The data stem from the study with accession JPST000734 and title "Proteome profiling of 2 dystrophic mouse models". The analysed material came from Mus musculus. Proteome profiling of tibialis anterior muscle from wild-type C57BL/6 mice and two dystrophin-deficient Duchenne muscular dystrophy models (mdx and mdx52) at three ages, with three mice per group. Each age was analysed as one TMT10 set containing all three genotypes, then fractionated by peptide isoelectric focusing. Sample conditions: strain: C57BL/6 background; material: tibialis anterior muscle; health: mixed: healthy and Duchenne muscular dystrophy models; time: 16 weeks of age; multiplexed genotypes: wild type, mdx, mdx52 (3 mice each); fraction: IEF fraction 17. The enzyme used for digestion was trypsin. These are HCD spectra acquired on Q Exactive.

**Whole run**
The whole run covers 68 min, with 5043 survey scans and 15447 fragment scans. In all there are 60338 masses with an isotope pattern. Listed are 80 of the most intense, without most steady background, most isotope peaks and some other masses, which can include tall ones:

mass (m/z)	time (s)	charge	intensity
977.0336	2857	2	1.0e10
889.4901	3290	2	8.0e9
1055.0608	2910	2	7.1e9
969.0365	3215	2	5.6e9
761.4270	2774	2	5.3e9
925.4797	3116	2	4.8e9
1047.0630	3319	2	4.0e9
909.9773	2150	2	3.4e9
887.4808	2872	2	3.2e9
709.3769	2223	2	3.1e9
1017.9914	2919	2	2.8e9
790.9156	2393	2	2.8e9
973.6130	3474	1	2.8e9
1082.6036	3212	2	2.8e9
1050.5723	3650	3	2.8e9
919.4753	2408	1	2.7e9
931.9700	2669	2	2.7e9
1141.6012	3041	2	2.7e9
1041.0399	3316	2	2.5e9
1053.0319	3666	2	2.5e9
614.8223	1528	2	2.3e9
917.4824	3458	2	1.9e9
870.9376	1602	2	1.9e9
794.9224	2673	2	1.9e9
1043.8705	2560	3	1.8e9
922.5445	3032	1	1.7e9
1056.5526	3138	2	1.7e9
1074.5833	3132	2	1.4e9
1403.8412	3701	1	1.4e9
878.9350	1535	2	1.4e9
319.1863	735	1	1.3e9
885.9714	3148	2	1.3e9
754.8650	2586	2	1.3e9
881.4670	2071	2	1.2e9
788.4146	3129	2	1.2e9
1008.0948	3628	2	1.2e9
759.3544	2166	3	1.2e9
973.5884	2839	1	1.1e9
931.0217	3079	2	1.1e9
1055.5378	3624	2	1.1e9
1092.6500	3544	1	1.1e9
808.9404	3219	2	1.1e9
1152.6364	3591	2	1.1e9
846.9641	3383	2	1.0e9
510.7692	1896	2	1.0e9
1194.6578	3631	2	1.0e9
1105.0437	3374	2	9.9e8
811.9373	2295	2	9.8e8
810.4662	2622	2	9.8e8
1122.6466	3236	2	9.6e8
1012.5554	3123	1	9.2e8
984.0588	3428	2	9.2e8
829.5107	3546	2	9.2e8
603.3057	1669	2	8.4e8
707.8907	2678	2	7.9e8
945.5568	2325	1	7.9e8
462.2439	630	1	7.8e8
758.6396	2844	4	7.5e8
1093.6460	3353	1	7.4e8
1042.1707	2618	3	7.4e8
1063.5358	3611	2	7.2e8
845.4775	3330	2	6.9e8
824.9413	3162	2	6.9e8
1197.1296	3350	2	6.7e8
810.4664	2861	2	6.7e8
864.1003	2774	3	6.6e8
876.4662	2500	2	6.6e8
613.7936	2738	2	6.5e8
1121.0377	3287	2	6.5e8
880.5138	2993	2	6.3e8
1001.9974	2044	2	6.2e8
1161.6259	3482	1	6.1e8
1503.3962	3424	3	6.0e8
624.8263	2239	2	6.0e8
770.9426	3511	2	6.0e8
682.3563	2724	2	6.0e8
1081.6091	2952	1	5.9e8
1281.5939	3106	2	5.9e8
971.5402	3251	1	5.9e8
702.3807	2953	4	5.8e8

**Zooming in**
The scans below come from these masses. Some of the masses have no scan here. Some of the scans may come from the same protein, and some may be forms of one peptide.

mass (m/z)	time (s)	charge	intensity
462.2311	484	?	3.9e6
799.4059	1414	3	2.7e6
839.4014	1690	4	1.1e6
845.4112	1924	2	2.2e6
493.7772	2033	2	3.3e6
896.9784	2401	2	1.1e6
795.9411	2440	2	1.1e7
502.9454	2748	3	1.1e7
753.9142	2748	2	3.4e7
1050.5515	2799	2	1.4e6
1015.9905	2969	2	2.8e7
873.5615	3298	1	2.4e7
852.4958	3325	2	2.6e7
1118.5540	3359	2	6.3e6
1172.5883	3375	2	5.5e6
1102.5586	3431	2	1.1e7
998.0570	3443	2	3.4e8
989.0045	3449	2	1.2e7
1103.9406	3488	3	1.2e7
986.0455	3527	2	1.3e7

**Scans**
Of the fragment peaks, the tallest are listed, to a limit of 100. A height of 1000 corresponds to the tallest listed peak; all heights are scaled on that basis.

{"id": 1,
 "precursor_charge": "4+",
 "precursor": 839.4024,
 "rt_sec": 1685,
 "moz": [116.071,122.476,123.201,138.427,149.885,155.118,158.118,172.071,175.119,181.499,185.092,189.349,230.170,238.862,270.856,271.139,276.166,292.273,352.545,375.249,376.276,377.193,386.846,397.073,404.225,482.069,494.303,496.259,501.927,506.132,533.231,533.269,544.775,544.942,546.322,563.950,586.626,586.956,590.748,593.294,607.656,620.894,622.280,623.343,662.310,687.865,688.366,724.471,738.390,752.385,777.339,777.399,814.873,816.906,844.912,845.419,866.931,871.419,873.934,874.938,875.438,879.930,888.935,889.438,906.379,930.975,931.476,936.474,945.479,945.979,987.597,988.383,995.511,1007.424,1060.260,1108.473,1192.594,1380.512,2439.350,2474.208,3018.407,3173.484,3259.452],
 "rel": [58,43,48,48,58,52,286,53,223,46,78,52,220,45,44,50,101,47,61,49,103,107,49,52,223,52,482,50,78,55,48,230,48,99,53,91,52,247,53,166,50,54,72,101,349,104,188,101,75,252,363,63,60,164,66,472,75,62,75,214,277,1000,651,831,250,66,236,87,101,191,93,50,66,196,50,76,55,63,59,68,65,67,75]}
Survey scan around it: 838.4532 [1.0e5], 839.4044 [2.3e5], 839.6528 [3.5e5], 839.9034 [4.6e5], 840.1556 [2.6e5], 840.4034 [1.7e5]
Fragment assignments: 175.119: y(1) +R, 276.166: y(2) +T, 404.225: y(3) +Q, 533.269: y(4) +E, 662.310: y(5) +E, 777.339: y(6) +D, 906.379: y(7) +E, 1007.424: y(8) +T, 1108.473: y(9) +T, 987.597: b(4), 494.303: b(4)++, 623.343: b(6)++ +EE, 687.865: b(7)++ +E, 752.385: b(8)++ +E, 501.927: b(8)+++, 816.906: b(9)++ +E, 544.942: b(9)+++, 845.419: b(10)++ +G, 563.950: b(10)+++, 888.935: b(11)++ +S, 945.479: b(12)++ +I, 879.930: b(11)-H2O++, 936.474: b(12)-H2O++, 172.071: internal-NG, 271.139: internal-VNG, 230.170: whole tag, 889.438: b(11)++ iso1, 945.979: b(12)++ iso1
Possible identities:
- [TMT6plex]-K[TMT6plex]REDEEEEEGSIVNGSTTEDEEQTR (secure)
Protein: Nexilin (Nexn, Q7TPW1)

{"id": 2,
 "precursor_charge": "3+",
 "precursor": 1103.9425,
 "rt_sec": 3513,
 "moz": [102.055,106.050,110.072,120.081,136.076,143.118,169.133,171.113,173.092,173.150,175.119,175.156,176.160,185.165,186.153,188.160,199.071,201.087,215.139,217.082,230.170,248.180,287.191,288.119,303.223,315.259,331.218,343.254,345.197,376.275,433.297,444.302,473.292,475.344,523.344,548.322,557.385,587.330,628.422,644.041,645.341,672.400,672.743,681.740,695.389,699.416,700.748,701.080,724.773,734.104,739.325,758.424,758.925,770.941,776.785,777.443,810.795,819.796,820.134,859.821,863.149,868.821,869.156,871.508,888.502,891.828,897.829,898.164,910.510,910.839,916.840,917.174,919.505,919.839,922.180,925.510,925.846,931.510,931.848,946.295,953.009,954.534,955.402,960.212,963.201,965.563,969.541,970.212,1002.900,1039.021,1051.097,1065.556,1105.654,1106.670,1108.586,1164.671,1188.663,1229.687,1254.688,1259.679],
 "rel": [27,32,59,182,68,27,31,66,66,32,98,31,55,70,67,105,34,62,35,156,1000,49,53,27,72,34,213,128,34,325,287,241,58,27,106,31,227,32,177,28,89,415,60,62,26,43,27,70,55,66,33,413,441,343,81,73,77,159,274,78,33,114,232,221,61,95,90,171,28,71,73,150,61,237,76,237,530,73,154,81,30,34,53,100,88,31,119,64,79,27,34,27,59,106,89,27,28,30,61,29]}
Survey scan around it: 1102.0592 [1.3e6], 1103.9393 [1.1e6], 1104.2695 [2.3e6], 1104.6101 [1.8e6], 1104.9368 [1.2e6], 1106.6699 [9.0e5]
Fragment assignments: 106.050: y(1) +S, 331.218: b(1) +[TMT6plex]-T, 444.302: b(2) +L, 557.385: b(3) +L, 628.422: b(4) +A, 871.508: b(7) +AGD, 672.400: b(9)++ +K[TMT6plex]D, 758.424: b(11)++ +GD, 965.563: b(13)++ +GK[TMT6plex], 1164.671: b(17)++, 217.082: y(2)-H2O, 288.119: y(3)-H2O, 303.223: a(1), 645.341: internal-GDK[TMT6plex]D, 102.055: Imm-E, 120.081: Imm-F, 230.170: whole tag, 758.925: b(11)++ iso1
Possible identities:
- [TMT6plex]-TLLAAGDK[TMT6plex]DGDGK[TMT6plex]IGVEEFSTLVAES (probable)
Protein: Parvalbumin alpha (Pvalb, P32848)

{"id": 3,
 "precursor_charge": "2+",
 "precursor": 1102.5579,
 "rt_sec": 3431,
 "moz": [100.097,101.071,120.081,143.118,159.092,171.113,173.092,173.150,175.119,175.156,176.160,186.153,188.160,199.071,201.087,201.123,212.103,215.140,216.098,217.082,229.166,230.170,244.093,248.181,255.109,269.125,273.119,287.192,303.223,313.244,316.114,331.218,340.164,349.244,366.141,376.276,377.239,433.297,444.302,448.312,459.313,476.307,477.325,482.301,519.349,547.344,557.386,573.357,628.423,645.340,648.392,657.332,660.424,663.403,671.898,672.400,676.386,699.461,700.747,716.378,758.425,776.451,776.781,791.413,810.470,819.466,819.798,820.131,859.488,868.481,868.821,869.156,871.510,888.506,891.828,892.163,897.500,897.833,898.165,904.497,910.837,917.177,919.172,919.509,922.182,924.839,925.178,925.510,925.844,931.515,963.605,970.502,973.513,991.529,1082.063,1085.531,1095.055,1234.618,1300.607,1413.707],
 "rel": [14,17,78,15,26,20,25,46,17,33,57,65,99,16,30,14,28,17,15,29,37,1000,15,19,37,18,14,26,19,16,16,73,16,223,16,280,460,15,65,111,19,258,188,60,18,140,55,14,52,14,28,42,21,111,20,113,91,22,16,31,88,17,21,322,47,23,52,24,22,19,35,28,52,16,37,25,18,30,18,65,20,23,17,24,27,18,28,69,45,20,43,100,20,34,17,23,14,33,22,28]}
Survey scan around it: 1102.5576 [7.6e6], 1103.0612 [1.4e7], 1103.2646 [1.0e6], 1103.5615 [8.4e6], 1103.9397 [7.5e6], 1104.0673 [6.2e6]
Fragment assignments: 376.276: y(1) +K[TMT6plex], 477.325: y(2) +T, 663.403: y(3) +W, 810.470: y(4) +F, 970.502: y(5) +C[Carbamidomethyl], 1085.531: y(6) +D, 1413.707: y(9) +LSQ, 377.239: b(1) +[TMT6plex]-F, 476.307: b(2) +V, 547.344: b(3) +A, 676.386: b(4) +E, 791.413: b(5) +D, 904.497: b(6) +L, 991.529: b(7) +S, 1234.618: b(9) +QD, 459.313: y(2)-H2O, 973.513: b(7)-H2O, 349.244: a(1), 448.312: a(2), 519.349: a(3), 648.392: a(4), 143.118: internal-VA-CO, 171.113: internal-VA, 173.092: internal-AE-CO, 201.087: internal-AE, 201.123: internal-LS, 216.098: internal-SQ, 244.093: internal-QD, 316.114: internal-AED, 101.071: Imm-Q, 120.081: Imm-F, 159.092: Imm-W, 230.170: whole tag
Possible identities:
- [TMT6plex]-FVAEDLSQDC[Carbamidomethyl]FWTK[TMT6plex] (secure)
Protein: Protein diaphanous homolog 1 (Diaph1, O08808)

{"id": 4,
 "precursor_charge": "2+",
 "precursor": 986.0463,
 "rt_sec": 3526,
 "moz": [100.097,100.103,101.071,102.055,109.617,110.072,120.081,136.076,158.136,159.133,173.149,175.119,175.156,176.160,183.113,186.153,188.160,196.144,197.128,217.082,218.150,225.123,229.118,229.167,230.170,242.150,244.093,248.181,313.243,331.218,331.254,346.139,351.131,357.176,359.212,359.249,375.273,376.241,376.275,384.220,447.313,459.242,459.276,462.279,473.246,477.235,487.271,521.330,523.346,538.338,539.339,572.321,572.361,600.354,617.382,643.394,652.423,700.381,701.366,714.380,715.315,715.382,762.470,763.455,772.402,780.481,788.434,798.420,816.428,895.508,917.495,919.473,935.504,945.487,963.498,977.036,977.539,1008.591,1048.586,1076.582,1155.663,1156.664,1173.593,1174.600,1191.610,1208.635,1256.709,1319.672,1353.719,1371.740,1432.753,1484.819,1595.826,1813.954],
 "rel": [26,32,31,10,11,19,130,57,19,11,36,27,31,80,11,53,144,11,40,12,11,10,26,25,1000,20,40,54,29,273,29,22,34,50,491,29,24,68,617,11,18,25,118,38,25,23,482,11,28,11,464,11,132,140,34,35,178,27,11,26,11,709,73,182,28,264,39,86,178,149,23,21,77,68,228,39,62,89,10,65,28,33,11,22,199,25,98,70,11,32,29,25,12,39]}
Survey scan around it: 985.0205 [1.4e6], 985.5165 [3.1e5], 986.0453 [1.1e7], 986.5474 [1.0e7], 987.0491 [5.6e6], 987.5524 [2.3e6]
Fragment assignments: 376.275: y(1) +K[TMT6plex], 539.339: y(2) +Y, 652.423: y(3) +L, 780.481: y(4) +Q, 895.508: y(5) +D, 1008.591: y(6) +I, 1155.663: y(7) +F, 1256.709: y(8) +T, 1371.740: y(9) +D, 1484.819: y(10) +L, 359.212: b(1) +[TMT6plex]-E, 487.271: b(2) +Q, 600.354: b(3) +L, 715.382: b(4) +D, 816.428: b(5) +T, 963.498: b(6) +F, 1076.582: b(7) +I, 1191.610: b(8) +D, 1319.672: b(9) +Q, 1432.753: b(10) +L, 1595.826: b(11) +Y, 359.249: y(1)-NH3, 521.330: y(2)-H2O, 762.470: y(4)-H2O, 763.455: y(4)-NH3, 1353.719: y(9)-H2O, 798.420: b(5)-H2O, 945.487: b(6)-H2O, 1173.593: b(8)-H2O, 331.218: a(1), 459.276: a(2), 572.361: a(3), 788.434: a(5), 935.504: a(6), 1048.586: a(7), 977.036: precursor-H2O++, 977.539: precursor-NH3++, 217.082: internal-DT, 229.118: internal-LD, 242.150: internal-QL, 244.093: internal-DQ, 357.176: internal-QLD, 477.235: internal-LDTF, 101.071: Imm-Q, 102.055: Imm-E, 120.081: Imm-F, 136.076: Imm-Y, 230.170: whole tag, 1156.664: y(7) iso1
Possible identities:
- [TMT6plex]-EQLDTFIDQLYK[TMT6plex] (secure)
Protein: Protein-lysine N-trimethyltransferase SMYD5 (Smyd5, Q3TYX3)

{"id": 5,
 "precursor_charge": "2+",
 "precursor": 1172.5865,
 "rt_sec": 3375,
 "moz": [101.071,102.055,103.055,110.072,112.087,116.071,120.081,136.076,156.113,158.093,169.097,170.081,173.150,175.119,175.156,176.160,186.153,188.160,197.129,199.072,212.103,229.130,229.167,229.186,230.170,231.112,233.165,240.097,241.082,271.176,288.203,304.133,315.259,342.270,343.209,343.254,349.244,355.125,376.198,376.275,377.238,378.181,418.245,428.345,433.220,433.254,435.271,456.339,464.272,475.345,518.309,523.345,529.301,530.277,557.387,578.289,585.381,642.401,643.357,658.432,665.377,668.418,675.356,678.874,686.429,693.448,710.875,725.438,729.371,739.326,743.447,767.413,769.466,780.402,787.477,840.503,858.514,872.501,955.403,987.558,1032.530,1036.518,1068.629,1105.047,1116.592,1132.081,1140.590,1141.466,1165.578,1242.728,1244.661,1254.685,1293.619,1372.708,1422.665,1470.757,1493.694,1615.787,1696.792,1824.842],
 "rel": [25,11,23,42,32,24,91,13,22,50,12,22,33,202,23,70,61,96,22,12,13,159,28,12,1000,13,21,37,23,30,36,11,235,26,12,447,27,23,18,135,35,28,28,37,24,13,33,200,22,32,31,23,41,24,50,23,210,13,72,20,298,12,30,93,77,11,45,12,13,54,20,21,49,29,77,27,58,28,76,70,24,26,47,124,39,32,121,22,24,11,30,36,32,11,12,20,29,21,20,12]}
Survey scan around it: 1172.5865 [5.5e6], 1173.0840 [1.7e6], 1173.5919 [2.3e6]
Fragment assignments: 175.119: y(1) +R, 288.203: y(2) +L, 435.271: y(3) +F, 729.371: y(5) +FM[Oxidation], 343.254: b(1) +[TMT6plex]-L, 456.339: b(2) +L, 585.381: b(3) +E, 686.429: b(4) +T, 787.477: b(5) +T, 858.514: b(6) +A, 987.558: b(7) +E, 1116.592: b(8) +E, 1244.661: b(9) +Q, 1372.708: b(10) +Q, 158.093: y(1)-NH3, 271.176: y(2)-NH3, 418.245: y(3)-NH3, 518.309: y(4)-CH4SO, 665.377: y(5)-CH4SO, 780.402: y(6)-CH4SO, 1036.518: y(8)-CH4SO, 1293.619: y(10)-CH4SO, 1422.665: y(11)-CH4SO, 1493.694: y(12)-CH4SO, 1824.842: y(15)-CH4SO, 668.418: b(4)-H2O, 769.466: b(5)-H2O, 840.503: b(6)-H2O, 315.259: a(1), 428.345: a(2), 557.387: a(3), 658.432: a(4), 1140.590: precursor-CH4SO++, 101.071: Imm-Q, 102.055: Imm-E, 112.087: Imm-R-NH3, 120.081: Imm-F, 230.170: whole tag
Possible identities:
- [TMT6plex]-LLETTAEEQQQDFM[Oxidation]FLR (secure)
Protein: tRNA methyltransferase 10 homolog C (Trmt10c, Q3UFY8)

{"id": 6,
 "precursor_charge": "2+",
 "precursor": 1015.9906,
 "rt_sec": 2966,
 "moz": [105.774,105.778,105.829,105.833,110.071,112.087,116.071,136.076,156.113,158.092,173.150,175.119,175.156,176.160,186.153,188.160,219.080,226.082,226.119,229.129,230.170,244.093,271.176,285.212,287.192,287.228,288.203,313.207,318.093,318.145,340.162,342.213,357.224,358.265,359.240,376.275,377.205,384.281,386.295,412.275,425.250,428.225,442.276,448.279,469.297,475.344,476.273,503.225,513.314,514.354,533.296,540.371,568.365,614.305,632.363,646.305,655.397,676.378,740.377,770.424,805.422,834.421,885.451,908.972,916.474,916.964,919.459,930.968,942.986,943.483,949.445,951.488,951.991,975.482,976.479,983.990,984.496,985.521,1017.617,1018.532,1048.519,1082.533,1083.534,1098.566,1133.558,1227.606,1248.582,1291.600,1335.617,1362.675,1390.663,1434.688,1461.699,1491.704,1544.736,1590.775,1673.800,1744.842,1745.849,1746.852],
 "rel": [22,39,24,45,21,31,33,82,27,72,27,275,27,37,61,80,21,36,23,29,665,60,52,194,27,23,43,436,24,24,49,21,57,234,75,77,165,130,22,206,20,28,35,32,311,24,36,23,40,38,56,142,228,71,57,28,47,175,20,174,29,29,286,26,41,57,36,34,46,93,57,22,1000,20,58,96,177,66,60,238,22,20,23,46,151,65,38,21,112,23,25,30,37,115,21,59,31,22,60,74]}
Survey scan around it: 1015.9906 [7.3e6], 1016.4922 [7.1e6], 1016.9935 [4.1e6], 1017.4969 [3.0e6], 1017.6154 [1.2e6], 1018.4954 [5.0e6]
Fragment assignments: 175.119: y(1) +R, 288.203: y(2) +L, 359.240: y(3) +A, 740.377: y(6) +YAM[Oxidation], 1082.533: y(9) +VNE, 377.205: b(1) +[TMT6plex]-M[Oxidation], 476.273: b(2) +V, 533.296: b(3) +G, 632.363: b(4) +V, 834.421: b(6) +SD, 949.445: b(7) +D, 1048.519: b(8) +V, 1291.600: b(10) +NE, 158.092: y(1)-NH3, 271.176: y(2)-NH3, 342.213: y(3)-NH3, 442.276: y(4)-CH4SO, 513.314: y(5)-CH4SO, 676.378: y(6)-CH4SO, 805.422: y(7)-CH4SO, 919.459: y(8)-CH4SO, 1018.532: y(9)-CH4SO, 1133.558: y(10)-CH4SO, 1248.582: y(11)-CH4SO, 1335.617: y(12)-CH4SO, 1434.688: y(13)-CH4SO, 1491.704: y(14)-CH4SO, 1590.775: y(15)-CH4SO, 412.275: b(2)-CH4SO, 469.297: b(3)-CH4SO, 568.365: b(4)-CH4SO, 655.397: b(5)-CH4SO, 770.424: b(6)-CH4SO, 885.451: b(7)-CH4SO, 1098.566: b(9)-CH4SO, 1227.606: b(10)-CH4SO, 1390.663: b(11)-CH4SO, 1461.699: b(12)-CH4SO, 448.279: a(2), 983.990: precursor-CH4SO++, 112.087: Imm-R-NH3, 136.076: Imm-Y, 230.170: whole tag, 984.496: precursor-CH4SO++ iso1, 1083.534: y(9) iso1
Possible identities:
- [TMT6plex]-M[Oxidation]VGVSDDVNEYAM[Oxidation]ALR (probable)
Protein: E3 ubiquitin-protein ligase RNF123 (Rnf123, Q5XPI3)

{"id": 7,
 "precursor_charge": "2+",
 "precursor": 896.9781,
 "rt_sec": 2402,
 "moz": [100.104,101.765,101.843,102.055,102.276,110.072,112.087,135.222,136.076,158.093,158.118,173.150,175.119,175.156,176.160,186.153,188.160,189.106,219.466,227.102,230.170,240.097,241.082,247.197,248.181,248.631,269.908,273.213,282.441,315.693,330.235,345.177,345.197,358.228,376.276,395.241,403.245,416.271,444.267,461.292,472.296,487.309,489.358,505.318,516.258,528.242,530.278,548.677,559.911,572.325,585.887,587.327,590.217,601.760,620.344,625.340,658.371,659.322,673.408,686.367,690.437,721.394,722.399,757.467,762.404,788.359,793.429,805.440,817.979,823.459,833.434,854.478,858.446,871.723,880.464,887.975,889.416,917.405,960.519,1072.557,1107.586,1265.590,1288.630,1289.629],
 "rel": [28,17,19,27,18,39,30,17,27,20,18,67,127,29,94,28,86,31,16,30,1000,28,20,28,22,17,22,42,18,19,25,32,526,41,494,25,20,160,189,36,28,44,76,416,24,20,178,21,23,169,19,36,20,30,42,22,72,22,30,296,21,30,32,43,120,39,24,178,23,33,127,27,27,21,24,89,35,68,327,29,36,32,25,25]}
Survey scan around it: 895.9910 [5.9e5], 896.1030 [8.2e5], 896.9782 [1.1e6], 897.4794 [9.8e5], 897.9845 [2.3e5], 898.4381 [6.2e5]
Fragment assignments: 376.276: y(1) +K[TMT6plex], 505.318: y(2) +E, 620.344: y(3) +D, 721.394: y(4) +T, 960.519: y(7) +PAA, 1107.586: y(8) +F, 345.197: b(1) +[TMT6plex]-D, 444.267: b(2) +V, 572.325: b(3) +Q, 686.367: b(4) +N, 833.434: b(5) +F, 1072.557: b(8) +PAA, 1288.630: b(10) +TD, 487.309: y(2)-H2O, 416.271: a(2), 658.371: a(4), 805.440: a(5), 887.975: precursor-H2O++, 102.055: Imm-E, 230.170: whole tag, 1289.629: b(10) iso1
Possible identities:
- [TMT6plex]-DVQNFPAATDEK[TMT6plex] (secure)
Protein: Protein diaphanous homolog 1 (Diaph1, O08808)

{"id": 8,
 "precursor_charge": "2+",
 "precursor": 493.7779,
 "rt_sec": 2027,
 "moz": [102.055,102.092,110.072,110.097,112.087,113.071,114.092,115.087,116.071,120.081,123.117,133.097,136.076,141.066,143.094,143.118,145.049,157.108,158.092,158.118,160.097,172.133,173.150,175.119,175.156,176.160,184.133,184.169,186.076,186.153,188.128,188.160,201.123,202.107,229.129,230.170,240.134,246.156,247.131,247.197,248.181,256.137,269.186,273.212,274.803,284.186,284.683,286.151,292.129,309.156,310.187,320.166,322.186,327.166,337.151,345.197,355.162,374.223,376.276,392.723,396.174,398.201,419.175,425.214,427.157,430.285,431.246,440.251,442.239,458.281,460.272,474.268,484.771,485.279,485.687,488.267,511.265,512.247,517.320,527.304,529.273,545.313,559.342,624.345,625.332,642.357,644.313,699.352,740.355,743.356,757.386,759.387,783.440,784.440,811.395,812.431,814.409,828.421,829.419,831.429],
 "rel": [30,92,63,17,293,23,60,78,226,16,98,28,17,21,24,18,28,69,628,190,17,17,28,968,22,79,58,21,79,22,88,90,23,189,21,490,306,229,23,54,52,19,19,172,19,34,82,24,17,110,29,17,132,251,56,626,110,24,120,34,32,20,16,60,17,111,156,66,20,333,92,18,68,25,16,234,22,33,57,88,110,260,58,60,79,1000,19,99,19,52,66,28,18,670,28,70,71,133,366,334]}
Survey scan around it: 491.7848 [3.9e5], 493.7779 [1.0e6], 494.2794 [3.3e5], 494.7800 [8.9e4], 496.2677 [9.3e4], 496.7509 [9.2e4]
Fragment assignments: 175.119: y(1) +R, 442.239: y(4) +D[Dehydrated]GL, 529.273: y(5) +S, 642.357: y(6) +L, 345.197: b(1) +[TMT6plex]-D, 458.281: b(2) +L, 545.313: b(3) +S, 699.352: b(5) +D[Dehydrated]G, 812.431: b(6) +L, 157.108: y(1)-H2O, 158.092: y(1)-NH3, 425.214: y(4)-NH3, 511.265: y(5)-H2O, 512.247: y(5)-NH3, 256.137: y(5)-H2O++, 624.345: y(6)-H2O, 625.332: y(6)-NH3, 527.304: b(3)-H2O, 430.285: a(2), 517.320: a(3), 784.440: a(6), 484.771: precursor-H2O++, 355.162: internal-LSD[Dehydrated]G, 112.087: Imm-R-NH3, 230.170: whole tag
Possible identities:
- [TMT6plex]-DLSD[Dehydrated]GLR (favoured)
Protein: Filamin-C (Flnc, Q8VHX6) (or a close relative), if the peptide is right

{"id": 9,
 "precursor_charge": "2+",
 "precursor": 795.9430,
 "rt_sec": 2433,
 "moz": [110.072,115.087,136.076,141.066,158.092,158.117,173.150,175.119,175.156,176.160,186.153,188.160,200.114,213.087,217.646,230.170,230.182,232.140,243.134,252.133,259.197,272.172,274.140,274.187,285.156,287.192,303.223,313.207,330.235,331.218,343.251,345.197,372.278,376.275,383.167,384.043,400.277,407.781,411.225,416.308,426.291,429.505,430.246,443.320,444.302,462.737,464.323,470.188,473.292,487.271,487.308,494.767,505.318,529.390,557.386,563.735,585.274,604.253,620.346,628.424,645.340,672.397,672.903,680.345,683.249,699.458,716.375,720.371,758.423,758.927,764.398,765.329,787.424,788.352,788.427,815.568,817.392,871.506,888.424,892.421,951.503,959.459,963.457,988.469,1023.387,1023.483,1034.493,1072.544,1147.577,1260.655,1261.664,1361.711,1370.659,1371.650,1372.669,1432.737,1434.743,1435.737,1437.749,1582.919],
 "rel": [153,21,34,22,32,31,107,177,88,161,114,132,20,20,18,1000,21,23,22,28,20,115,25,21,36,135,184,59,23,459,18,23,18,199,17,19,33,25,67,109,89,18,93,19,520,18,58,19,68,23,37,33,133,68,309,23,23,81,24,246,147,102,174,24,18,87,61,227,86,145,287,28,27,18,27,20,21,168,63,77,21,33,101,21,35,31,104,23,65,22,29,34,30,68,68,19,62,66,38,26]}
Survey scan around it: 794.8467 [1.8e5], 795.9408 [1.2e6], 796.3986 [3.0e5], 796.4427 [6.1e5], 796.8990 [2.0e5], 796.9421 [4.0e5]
Relative to scan 2, the neutral mass is about 1718.93 Da lighter. Shared peaks include that scan's b(1), b(2), b(3), b(4), b(7), b(9)++ and b(11)++.
Fragment assignments: 720.371: y(5), 892.421: y(7) +GD, 963.457: y(8) +A, 1034.493: y(9) +A, 1147.577: y(10) +L, 1260.655: y(11) +L, 331.218: b(1) +[TMT6plex]-T, 444.302: b(2) +L, 557.386: b(3) +L, 628.424: b(4) +A, 699.458: b(5) +A, 871.506: b(7) +GD, 672.397: b(9)++ +K[TMT6plex]D, 758.423: b(11)++ +GD, 817.392: y(6)-H2O, 426.291: b(2)-H2O, 303.223: a(1), 416.308: a(2), 529.390: a(3), 787.424: precursor-NH3++, 645.340: internal-GDK[TMT6plex]D, 230.170: whole tag, 758.927: b(11)++ iso1, 1261.664: y(11) iso1
Possible identities:
- [TMT6plex]-TLLAAGDK[TMT6plex]DGDG (secure)
Protein: Parvalbumin alpha (Pvalb, P32848)

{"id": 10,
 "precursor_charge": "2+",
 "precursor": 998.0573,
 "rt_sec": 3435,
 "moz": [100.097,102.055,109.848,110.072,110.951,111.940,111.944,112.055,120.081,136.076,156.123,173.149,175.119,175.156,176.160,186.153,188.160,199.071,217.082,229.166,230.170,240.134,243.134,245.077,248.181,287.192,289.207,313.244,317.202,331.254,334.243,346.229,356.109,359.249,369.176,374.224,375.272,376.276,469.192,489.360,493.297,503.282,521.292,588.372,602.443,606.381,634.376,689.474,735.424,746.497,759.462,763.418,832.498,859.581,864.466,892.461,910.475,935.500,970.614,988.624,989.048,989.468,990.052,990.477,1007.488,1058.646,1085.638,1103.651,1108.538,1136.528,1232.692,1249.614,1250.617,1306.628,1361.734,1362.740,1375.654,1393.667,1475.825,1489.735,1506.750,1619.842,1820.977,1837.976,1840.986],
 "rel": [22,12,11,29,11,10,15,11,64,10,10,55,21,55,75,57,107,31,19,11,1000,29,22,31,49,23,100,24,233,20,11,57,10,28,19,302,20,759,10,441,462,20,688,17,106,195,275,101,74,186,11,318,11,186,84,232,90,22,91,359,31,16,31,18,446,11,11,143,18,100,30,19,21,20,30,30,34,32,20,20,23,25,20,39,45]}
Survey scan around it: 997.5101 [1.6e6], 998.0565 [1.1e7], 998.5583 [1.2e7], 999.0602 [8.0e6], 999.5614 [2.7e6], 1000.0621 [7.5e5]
Fragment assignments: 376.276: y(1) +K[TMT6plex], 489.360: y(2) +L, 602.443: y(3) +I, 689.474: y(4) +S, 746.497: y(5) +G, 859.581: y(6) +L, 988.624: y(7) +E, 1103.651: y(8) +D, 1232.692: y(9) +E, 1361.734: y(10) +E, 317.202: b(1) +[TMT6plex]-S, 374.224: b(2) +G, 521.292: b(3) +F, 634.376: b(4) +I, 763.418: b(5) +E, 892.461: b(6) +E, 1007.488: b(7) +D, 1136.528: b(8) +E, 1249.614: b(9) +L, 1306.628: b(10) +G, 1393.667: b(11) +S, 1506.750: b(12) +I, 1619.842: b(13) +L, 359.249: y(1)-NH3, 970.614: y(7)-H2O, 1085.638: y(8)-H2O, 503.282: b(3)-H2O, 989.468: b(7)-H2O, 1375.654: b(11)-H2O, 289.207: a(1), 346.229: a(2), 493.297: a(3), 606.381: a(4), 735.424: a(5), 864.466: a(6), 1108.538: a(8), 989.048: precursor-H2O++, 217.082: internal-ED-CO, 243.134: internal-IE, 245.077: internal-ED, 102.055: Imm-E, 120.081: Imm-F, 230.170: whole tag, 990.477: b(7)-H2O iso1, 1250.617: b(9) iso1, 1362.740: y(10) iso1
Possible identities:
- [TMT6plex]-SGFIEEDELGSILK[TMT6plex] (secure)
Protein: Parvalbumin alpha (Pvalb, P32848)

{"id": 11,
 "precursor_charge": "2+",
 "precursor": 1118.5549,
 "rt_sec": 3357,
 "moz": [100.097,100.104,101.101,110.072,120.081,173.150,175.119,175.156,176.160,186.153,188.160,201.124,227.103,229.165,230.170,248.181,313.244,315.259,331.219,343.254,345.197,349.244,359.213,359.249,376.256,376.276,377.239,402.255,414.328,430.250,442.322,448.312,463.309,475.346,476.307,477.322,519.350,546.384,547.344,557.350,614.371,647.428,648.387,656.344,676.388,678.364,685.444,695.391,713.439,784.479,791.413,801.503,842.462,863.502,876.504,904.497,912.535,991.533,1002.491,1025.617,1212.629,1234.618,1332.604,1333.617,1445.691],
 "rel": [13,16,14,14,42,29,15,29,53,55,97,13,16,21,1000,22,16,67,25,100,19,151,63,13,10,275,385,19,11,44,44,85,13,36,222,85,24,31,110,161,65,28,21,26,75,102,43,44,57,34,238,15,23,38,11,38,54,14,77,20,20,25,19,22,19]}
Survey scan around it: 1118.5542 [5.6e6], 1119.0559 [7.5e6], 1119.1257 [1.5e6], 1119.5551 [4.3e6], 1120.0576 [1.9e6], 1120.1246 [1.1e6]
Against scan 3, this peptide measures about 31.99 Da heavier. Recurring here: scan 3's b(3), b(4), b(5), b(6), b(7), b(9), y(1) and y(2). Moved by the same mass: that scan's y(3) to 695.391, y(4) to 842.462, y(5) to 1002.491, y(9) to 1445.691.
Fragment assignments: 376.276: y(1) +K[TMT6plex], 477.322: y(2) +T, 695.391: y(3) +W[Dioxidation], 842.462: y(4) +F, 1002.491: y(5) +C[Carbamidomethyl], 1332.604: y(8) +SQD, 1445.691: y(9) +L, 377.239: b(1) +[TMT6plex]-F, 476.307: b(2) +V, 547.344: b(3) +A, 676.388: b(4) +E, 791.413: b(5) +D, 904.497: b(6) +L, 991.533: b(7) +S, 1234.618: b(9) +QD, 359.249: y(1)-NH3, 678.364: y(3)-NH3, 349.244: a(1), 448.312: a(2), 519.350: a(3), 876.504: a(6), 201.124: internal-LS, 120.081: Imm-F, 230.170: whole tag, 1333.617: y(8) iso1
Possible identities:
- [TMT6plex]-FVAEDLSQDC[Carbamidomethyl]FW[Dioxidation]TK[TMT6plex] (probable)
Protein: Protein diaphanous homolog 1 (Diaph1, O08808)

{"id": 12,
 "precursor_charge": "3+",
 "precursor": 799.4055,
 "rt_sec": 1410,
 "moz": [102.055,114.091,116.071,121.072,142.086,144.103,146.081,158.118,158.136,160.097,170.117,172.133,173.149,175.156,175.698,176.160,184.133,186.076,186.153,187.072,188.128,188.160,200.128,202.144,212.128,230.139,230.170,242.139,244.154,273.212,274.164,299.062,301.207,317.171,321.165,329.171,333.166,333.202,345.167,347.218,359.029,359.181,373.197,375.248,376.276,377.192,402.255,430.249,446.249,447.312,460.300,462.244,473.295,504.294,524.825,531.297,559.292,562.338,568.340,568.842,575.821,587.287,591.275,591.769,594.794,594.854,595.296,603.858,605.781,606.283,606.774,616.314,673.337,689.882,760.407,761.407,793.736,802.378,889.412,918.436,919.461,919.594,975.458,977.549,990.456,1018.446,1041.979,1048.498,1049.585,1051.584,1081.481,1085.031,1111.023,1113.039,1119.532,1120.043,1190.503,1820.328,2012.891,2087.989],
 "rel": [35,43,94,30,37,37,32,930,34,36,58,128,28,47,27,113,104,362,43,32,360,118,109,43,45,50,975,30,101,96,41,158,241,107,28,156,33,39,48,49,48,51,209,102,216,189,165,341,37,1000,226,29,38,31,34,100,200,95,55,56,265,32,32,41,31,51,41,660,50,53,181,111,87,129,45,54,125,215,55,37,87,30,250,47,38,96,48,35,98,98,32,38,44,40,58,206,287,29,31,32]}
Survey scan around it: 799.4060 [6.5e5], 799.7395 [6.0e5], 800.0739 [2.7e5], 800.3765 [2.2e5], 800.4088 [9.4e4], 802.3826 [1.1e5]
Fragment assignments: 376.276: y(1) +K[TMT6plex], 447.312: y(2) +A, 562.338: y(3) +D, 919.594: y(4) +K[TMT6plex], 460.300: y(4)++, 524.825: y(5)++ +E, 568.340: y(6)++ +S, 603.858: y(7)++ +A, 689.882: y(9)++ +GD, 919.461: y(14)++, 1048.498: y(16)++ +EE, 301.207: b(1) +[TMT6plex]-A, 430.249: b(2) +E, 559.292: b(3) +E, 616.314: b(4) +G, 673.337: b(5) +G, 802.378: b(6) +E, 889.412: b(7) +S, 1018.446: b(8) +E, 1190.503: b(10) +GD, 975.458: b(15)++, 594.854: y(7)-H2O++, 273.212: a(1), 402.255: a(2), 531.297: a(3), 990.456: a(8), 793.736: precursor-NH3+++, 187.072: internal-EG, 473.295: internal-K[TMT6plex]D, 102.055: Imm-E, 230.170: whole tag, 568.842: y(6)++ iso1
Possible identities:
- [TMT6plex]-AEEGGESEGDASEK[TMT6plex]DAK[TMT6plex] (secure)
Protein: 17S U2 SnRNP complex component HTATSF1 (Htatsf1, Q8BGC0)

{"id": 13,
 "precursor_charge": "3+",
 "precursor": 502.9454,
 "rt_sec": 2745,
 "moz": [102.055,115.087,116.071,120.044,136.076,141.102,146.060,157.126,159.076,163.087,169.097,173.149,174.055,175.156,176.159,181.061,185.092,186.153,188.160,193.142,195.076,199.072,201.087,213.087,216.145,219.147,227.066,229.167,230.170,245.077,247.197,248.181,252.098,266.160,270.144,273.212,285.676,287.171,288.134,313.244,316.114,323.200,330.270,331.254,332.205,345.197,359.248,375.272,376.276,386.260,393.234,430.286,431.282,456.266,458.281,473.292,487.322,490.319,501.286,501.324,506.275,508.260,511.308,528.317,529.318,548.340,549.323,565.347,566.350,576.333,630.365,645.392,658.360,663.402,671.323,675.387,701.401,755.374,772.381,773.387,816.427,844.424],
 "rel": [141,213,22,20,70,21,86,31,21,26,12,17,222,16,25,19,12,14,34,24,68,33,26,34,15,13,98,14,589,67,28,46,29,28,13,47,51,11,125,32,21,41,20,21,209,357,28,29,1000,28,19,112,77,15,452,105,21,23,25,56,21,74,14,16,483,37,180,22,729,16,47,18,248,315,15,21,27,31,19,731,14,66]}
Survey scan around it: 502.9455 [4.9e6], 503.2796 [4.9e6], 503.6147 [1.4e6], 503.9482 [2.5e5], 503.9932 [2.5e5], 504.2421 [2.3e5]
Fragment assignments: 376.276: y(1) +K[TMT6plex], 566.350: y(2) +W[Trp->Kynurenin], 663.402: y(3) +P, 332.205: y(3)++, 345.197: b(1) +[TMT6plex]-D, 458.281: b(2) +L, 529.318: b(3) +A, 658.360: b(4) +E, 773.387: b(5) +D, 844.424: b(6) +A, 359.248: y(1)-NH3, 548.340: y(2)-H2O, 549.323: y(2)-NH3, 645.392: y(3)-H2O, 511.308: b(3)-H2O, 755.374: b(5)-H2O, 430.286: a(2), 501.324: a(3), 630.365: a(4), 816.427: a(6), 141.102: internal-AP-CO, 169.097: internal-AP, 201.087: internal-AE, 227.066: internal-ED-H2O, 245.077: internal-ED, 288.134: internal-PW[Trp->Kynurenin], 316.114: internal-AED, 102.055: Imm-E, 230.170: whole tag
Possible identities:
- [TMT6plex]-DLAEDAPW[Trp->Kynurenin]K[TMT6plex] (probable)
Protein: Filamin-C (Flnc, Q8VHX6) (or a close relative)

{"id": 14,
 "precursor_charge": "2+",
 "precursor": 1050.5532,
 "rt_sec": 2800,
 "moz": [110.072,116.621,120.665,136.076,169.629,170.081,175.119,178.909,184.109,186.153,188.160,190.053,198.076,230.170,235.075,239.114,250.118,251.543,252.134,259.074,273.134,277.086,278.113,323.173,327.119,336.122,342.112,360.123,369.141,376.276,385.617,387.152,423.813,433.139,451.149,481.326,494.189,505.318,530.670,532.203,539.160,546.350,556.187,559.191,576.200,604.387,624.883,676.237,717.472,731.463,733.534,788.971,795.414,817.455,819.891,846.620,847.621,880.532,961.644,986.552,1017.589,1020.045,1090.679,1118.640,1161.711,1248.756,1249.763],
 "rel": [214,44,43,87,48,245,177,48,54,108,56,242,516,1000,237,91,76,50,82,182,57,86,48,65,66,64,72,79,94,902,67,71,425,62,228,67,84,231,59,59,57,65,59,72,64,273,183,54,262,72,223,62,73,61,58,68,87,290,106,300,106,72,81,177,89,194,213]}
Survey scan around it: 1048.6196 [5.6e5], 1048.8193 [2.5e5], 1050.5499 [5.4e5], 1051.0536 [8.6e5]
Fragment assignments: 376.276: y(1) +K[TMT6plex], 733.534: y(2) +K[TMT6plex], 846.620: y(3) +I, 961.644: y(4) +D, 1090.679: y(5) +E, 1248.756: y(7) +SA, 624.883: y(7)++, 190.053: b(1) +[Acetyl]-M[Oxidation], 277.086: b(2) +S, 259.074: b(2)-H2O, 360.123: b(3)-CH4SO, 576.200: b(5)-CH4SO, 336.122: internal-SM[Oxidation]T, 451.149: internal-SM[Oxidation]TD, 230.170: whole tag, 1249.763: y(7) iso1
Possible identities:
- [Acetyl]-M[Oxidation]SM[Oxidation]TDVLSAEDIK[TMT6plex]K[TMT6plex] (secure)
Protein: Parvalbumin alpha (Pvalb, P32848)

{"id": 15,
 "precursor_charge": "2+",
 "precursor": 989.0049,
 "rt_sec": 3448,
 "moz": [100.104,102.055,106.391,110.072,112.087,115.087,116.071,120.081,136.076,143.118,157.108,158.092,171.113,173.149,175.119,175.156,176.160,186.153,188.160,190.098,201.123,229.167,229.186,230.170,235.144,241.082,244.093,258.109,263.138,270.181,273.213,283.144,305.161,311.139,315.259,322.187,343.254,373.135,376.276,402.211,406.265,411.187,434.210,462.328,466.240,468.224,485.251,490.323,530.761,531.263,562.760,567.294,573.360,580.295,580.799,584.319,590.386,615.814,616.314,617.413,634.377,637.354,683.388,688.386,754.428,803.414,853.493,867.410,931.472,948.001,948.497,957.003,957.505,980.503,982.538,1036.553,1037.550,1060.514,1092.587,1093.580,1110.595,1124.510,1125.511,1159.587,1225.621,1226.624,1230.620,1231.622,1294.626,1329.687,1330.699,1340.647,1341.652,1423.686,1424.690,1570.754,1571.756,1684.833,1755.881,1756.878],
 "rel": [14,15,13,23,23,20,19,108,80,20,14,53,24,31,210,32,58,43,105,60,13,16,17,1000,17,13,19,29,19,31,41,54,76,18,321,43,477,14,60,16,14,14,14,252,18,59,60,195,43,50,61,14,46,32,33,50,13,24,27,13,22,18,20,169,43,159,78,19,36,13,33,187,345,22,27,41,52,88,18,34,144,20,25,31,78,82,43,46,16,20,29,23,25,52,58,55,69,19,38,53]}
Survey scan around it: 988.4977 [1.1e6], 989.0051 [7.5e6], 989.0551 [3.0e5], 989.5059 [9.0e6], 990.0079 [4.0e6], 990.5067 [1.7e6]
Fragment assignments: 175.119: y(1) +R, 322.187: y(2) +F, 485.251: y(3) +Y, 584.319: y(4) +V, 683.388: y(5) +V, 754.428: y(6) +A, 853.493: y(7) +V, 982.538: y(8) +E, 1110.595: y(9) +Q, 1225.621: y(10) +D, 1340.647: y(11) +D, 343.254: b(1) +[TMT6plex]-L, 490.323: b(2) +F, 637.354: b(3) +M[Oxidation], 867.410: b(5) +DD, 1124.510: b(7) +QE, 1294.626: b(9) +VA, 157.108: y(1)-H2O, 158.092: y(1)-NH3, 305.161: y(2)-NH3, 468.224: y(3)-NH3, 567.294: y(4)-NH3, 1092.587: y(9)-H2O, 1423.686: y(12)-CH4SO, 1570.754: y(13)-CH4SO, 573.360: b(3)-CH4SO, 688.386: b(4)-CH4SO, 803.414: b(5)-CH4SO, 931.472: b(6)-CH4SO, 1060.514: b(7)-CH4SO, 1159.587: b(8)-CH4SO, 1230.620: b(9)-CH4SO, 1329.687: b(10)-CH4SO, 315.259: a(1), 462.328: a(2), 957.003: precursor-CH4SO++, 270.181: internal-VAV, 373.135: internal-DQE, 102.055: Imm-E, 112.087: Imm-R-NH3, 120.081: Imm-F, 136.076: Imm-Y, 230.170: whole tag, 957.505: precursor-CH4SO++ iso1, 1125.511: b(7) iso1, 1226.624: y(10) iso1, 1231.622: b(9)-CH4SO iso1, 1330.699: b(10)-CH4SO iso1, 1341.652: y(11) iso1, 1424.690: y(12)-CH4SO iso1, 1571.756: y(13)-CH4SO iso1
Possible identities:
- [TMT6plex]-LFM[Oxidation]DDQEVAVVYFR (secure)
Protein: Glutathione synthetase (Gss, P51855)

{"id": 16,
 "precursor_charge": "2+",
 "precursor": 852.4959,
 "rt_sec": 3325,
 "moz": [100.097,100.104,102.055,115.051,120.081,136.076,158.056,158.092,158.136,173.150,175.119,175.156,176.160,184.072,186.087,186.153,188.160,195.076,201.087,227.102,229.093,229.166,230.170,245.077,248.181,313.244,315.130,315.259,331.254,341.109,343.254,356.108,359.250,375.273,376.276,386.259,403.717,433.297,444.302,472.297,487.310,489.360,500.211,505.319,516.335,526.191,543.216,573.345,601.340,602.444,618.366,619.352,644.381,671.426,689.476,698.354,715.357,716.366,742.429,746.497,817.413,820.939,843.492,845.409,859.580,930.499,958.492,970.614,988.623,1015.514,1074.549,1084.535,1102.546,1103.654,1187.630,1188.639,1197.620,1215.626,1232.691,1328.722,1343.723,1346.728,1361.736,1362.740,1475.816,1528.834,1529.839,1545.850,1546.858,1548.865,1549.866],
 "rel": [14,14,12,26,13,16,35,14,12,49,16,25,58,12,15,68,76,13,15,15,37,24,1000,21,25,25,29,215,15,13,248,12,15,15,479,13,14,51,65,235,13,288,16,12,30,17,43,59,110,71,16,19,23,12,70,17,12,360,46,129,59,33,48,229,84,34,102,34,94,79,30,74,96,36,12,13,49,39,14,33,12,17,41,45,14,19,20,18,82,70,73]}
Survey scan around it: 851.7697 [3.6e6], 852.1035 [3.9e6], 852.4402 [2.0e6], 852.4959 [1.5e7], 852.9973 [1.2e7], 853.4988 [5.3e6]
Relative to scan 10, the neutral mass is about 291.12 Da lighter. The peaks in common include scan 10's y(3), y(4), y(5), y(6), y(7), y(8), y(9) and y(10). Shifted by that mass: that scan's b(4) to 343.254 (b(1) here), b(5) to 472.297 (b(2) here), b(6) to 601.340 (b(3) here), b(7) to 716.366 (b(4) here), b(8) to 845.409 (b(5) here).
Fragment assignments: 376.276: y(1) +K[TMT6plex], 489.360: y(2) +L, 602.444: y(3) +I, 689.476: y(4) +S, 746.497: y(5) +G, 859.580: y(6) +L, 988.623: y(7) +E, 1103.654: y(8) +D, 1232.691: y(9) +E, 1361.736: y(10) +E, 343.254: b(1) +[TMT6plex]-I, 472.297: b(2) +E, 601.340: b(3) +E, 716.366: b(4) +D, 845.409: b(5) +E, 958.492: b(6) +L, 1015.514: b(7) +G, 1102.546: b(8) +S, 1215.626: b(9) +I, 1328.722: b(10) +L, 359.250: y(1)-NH3, 970.614: y(7)-H2O, 1343.723: y(10)-H2O, 698.354: b(4)-H2O, 1084.535: b(8)-H2O, 1197.620: b(9)-H2O, 315.259: a(1), 444.302: a(2), 573.345: a(3), 817.413: a(5), 930.499: a(6), 1074.549: a(8), 1187.630: a(9), 843.492: precursor-H2O++, 245.077: internal-ED, 102.055: Imm-E, 230.170: whole tag, 1188.639: a(9) iso1, 1362.740: y(10) iso1
Possible identities:
- [TMT6plex]-IEEDELGSILK[TMT6plex] (secure)
Protein: Parvalbumin alpha (Pvalb, P32848)

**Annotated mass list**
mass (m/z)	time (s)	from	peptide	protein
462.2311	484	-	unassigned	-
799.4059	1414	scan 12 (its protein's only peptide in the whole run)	[TMT6plex]-AEEGGESEGDASEK[TMT6plex]DAK[TMT6plex]	Htatsf1 (rests on one peptide)
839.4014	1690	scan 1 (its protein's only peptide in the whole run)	[TMT6plex]-K[TMT6plex]REDEEEEEGSIVNGSTTEDEEQTR	Nexn (rests on one peptide)
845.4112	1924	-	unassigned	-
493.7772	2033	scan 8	[TMT6plex]-DLSD[Dehydrated]GLR (uncertain)	Flnc (or a close relative), if the peptide is right
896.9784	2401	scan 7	[TMT6plex]-DVQNFPAATDEK[TMT6plex]	Diaph1
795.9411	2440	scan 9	[TMT6plex]-TLLAAGDK[TMT6plex]DGDG	Pvalb
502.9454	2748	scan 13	[TMT6plex]-DLAEDAPW[Trp->Kynurenin]K[TMT6plex]	Flnc (or a close relative)
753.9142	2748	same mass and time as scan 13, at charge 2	[TMT6plex]-DLAEDAPW[Trp->Kynurenin]K[TMT6plex]	Flnc (or a close relative)
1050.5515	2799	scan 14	[Acetyl]-M[Oxidation]SM[Oxidation]TDVLSAEDIK[TMT6plex]K[TMT6plex]	Pvalb
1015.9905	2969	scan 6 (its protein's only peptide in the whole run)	[TMT6plex]-M[Oxidation]VGVSDDVNEYAM[Oxidation]ALR	Rnf123 (rests on one peptide)
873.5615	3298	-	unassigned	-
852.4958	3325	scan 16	[TMT6plex]-IEEDELGSILK[TMT6plex]	Pvalb
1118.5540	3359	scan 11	[TMT6plex]-FVAEDLSQDC[Carbamidomethyl]FW[Dioxidation]TK[TMT6plex]	Diaph1
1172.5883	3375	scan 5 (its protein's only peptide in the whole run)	[TMT6plex]-LLETTAEEQQQDFM[Oxidation]FLR	Trmt10c (rests on one peptide)
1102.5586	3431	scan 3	[TMT6plex]-FVAEDLSQDC[Carbamidomethyl]FWTK[TMT6plex]	Diaph1
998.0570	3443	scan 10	[TMT6plex]-SGFIEEDELGSILK[TMT6plex]	Pvalb
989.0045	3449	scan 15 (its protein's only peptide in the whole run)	[TMT6plex]-LFM[Oxidation]DDQEVAVVYFR	Gss (rests on one peptide)
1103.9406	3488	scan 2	[TMT6plex]-TLLAAGDK[TMT6plex]DGDGK[TMT6plex]IGVEEFSTLVAES	Pvalb
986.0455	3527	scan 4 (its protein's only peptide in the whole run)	[TMT6plex]-EQLDTFIDQLYK[TMT6plex]	Smyd5 (rests on one peptide)

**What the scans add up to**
- Scans 2, 9, 10, 14 and 16: 5 peptides of Parvalbumin alpha (Pvalb, P32848). These scans cover residues 1-14, 56-69 and 85-110 of its 110 residues.
- Scans 3, 7 and 11: 2 peptides of Protein diaphanous homolog 1 (Diaph1, O08808). These scans cover residues 770-783 and 1055-1066 of its 1255 residues.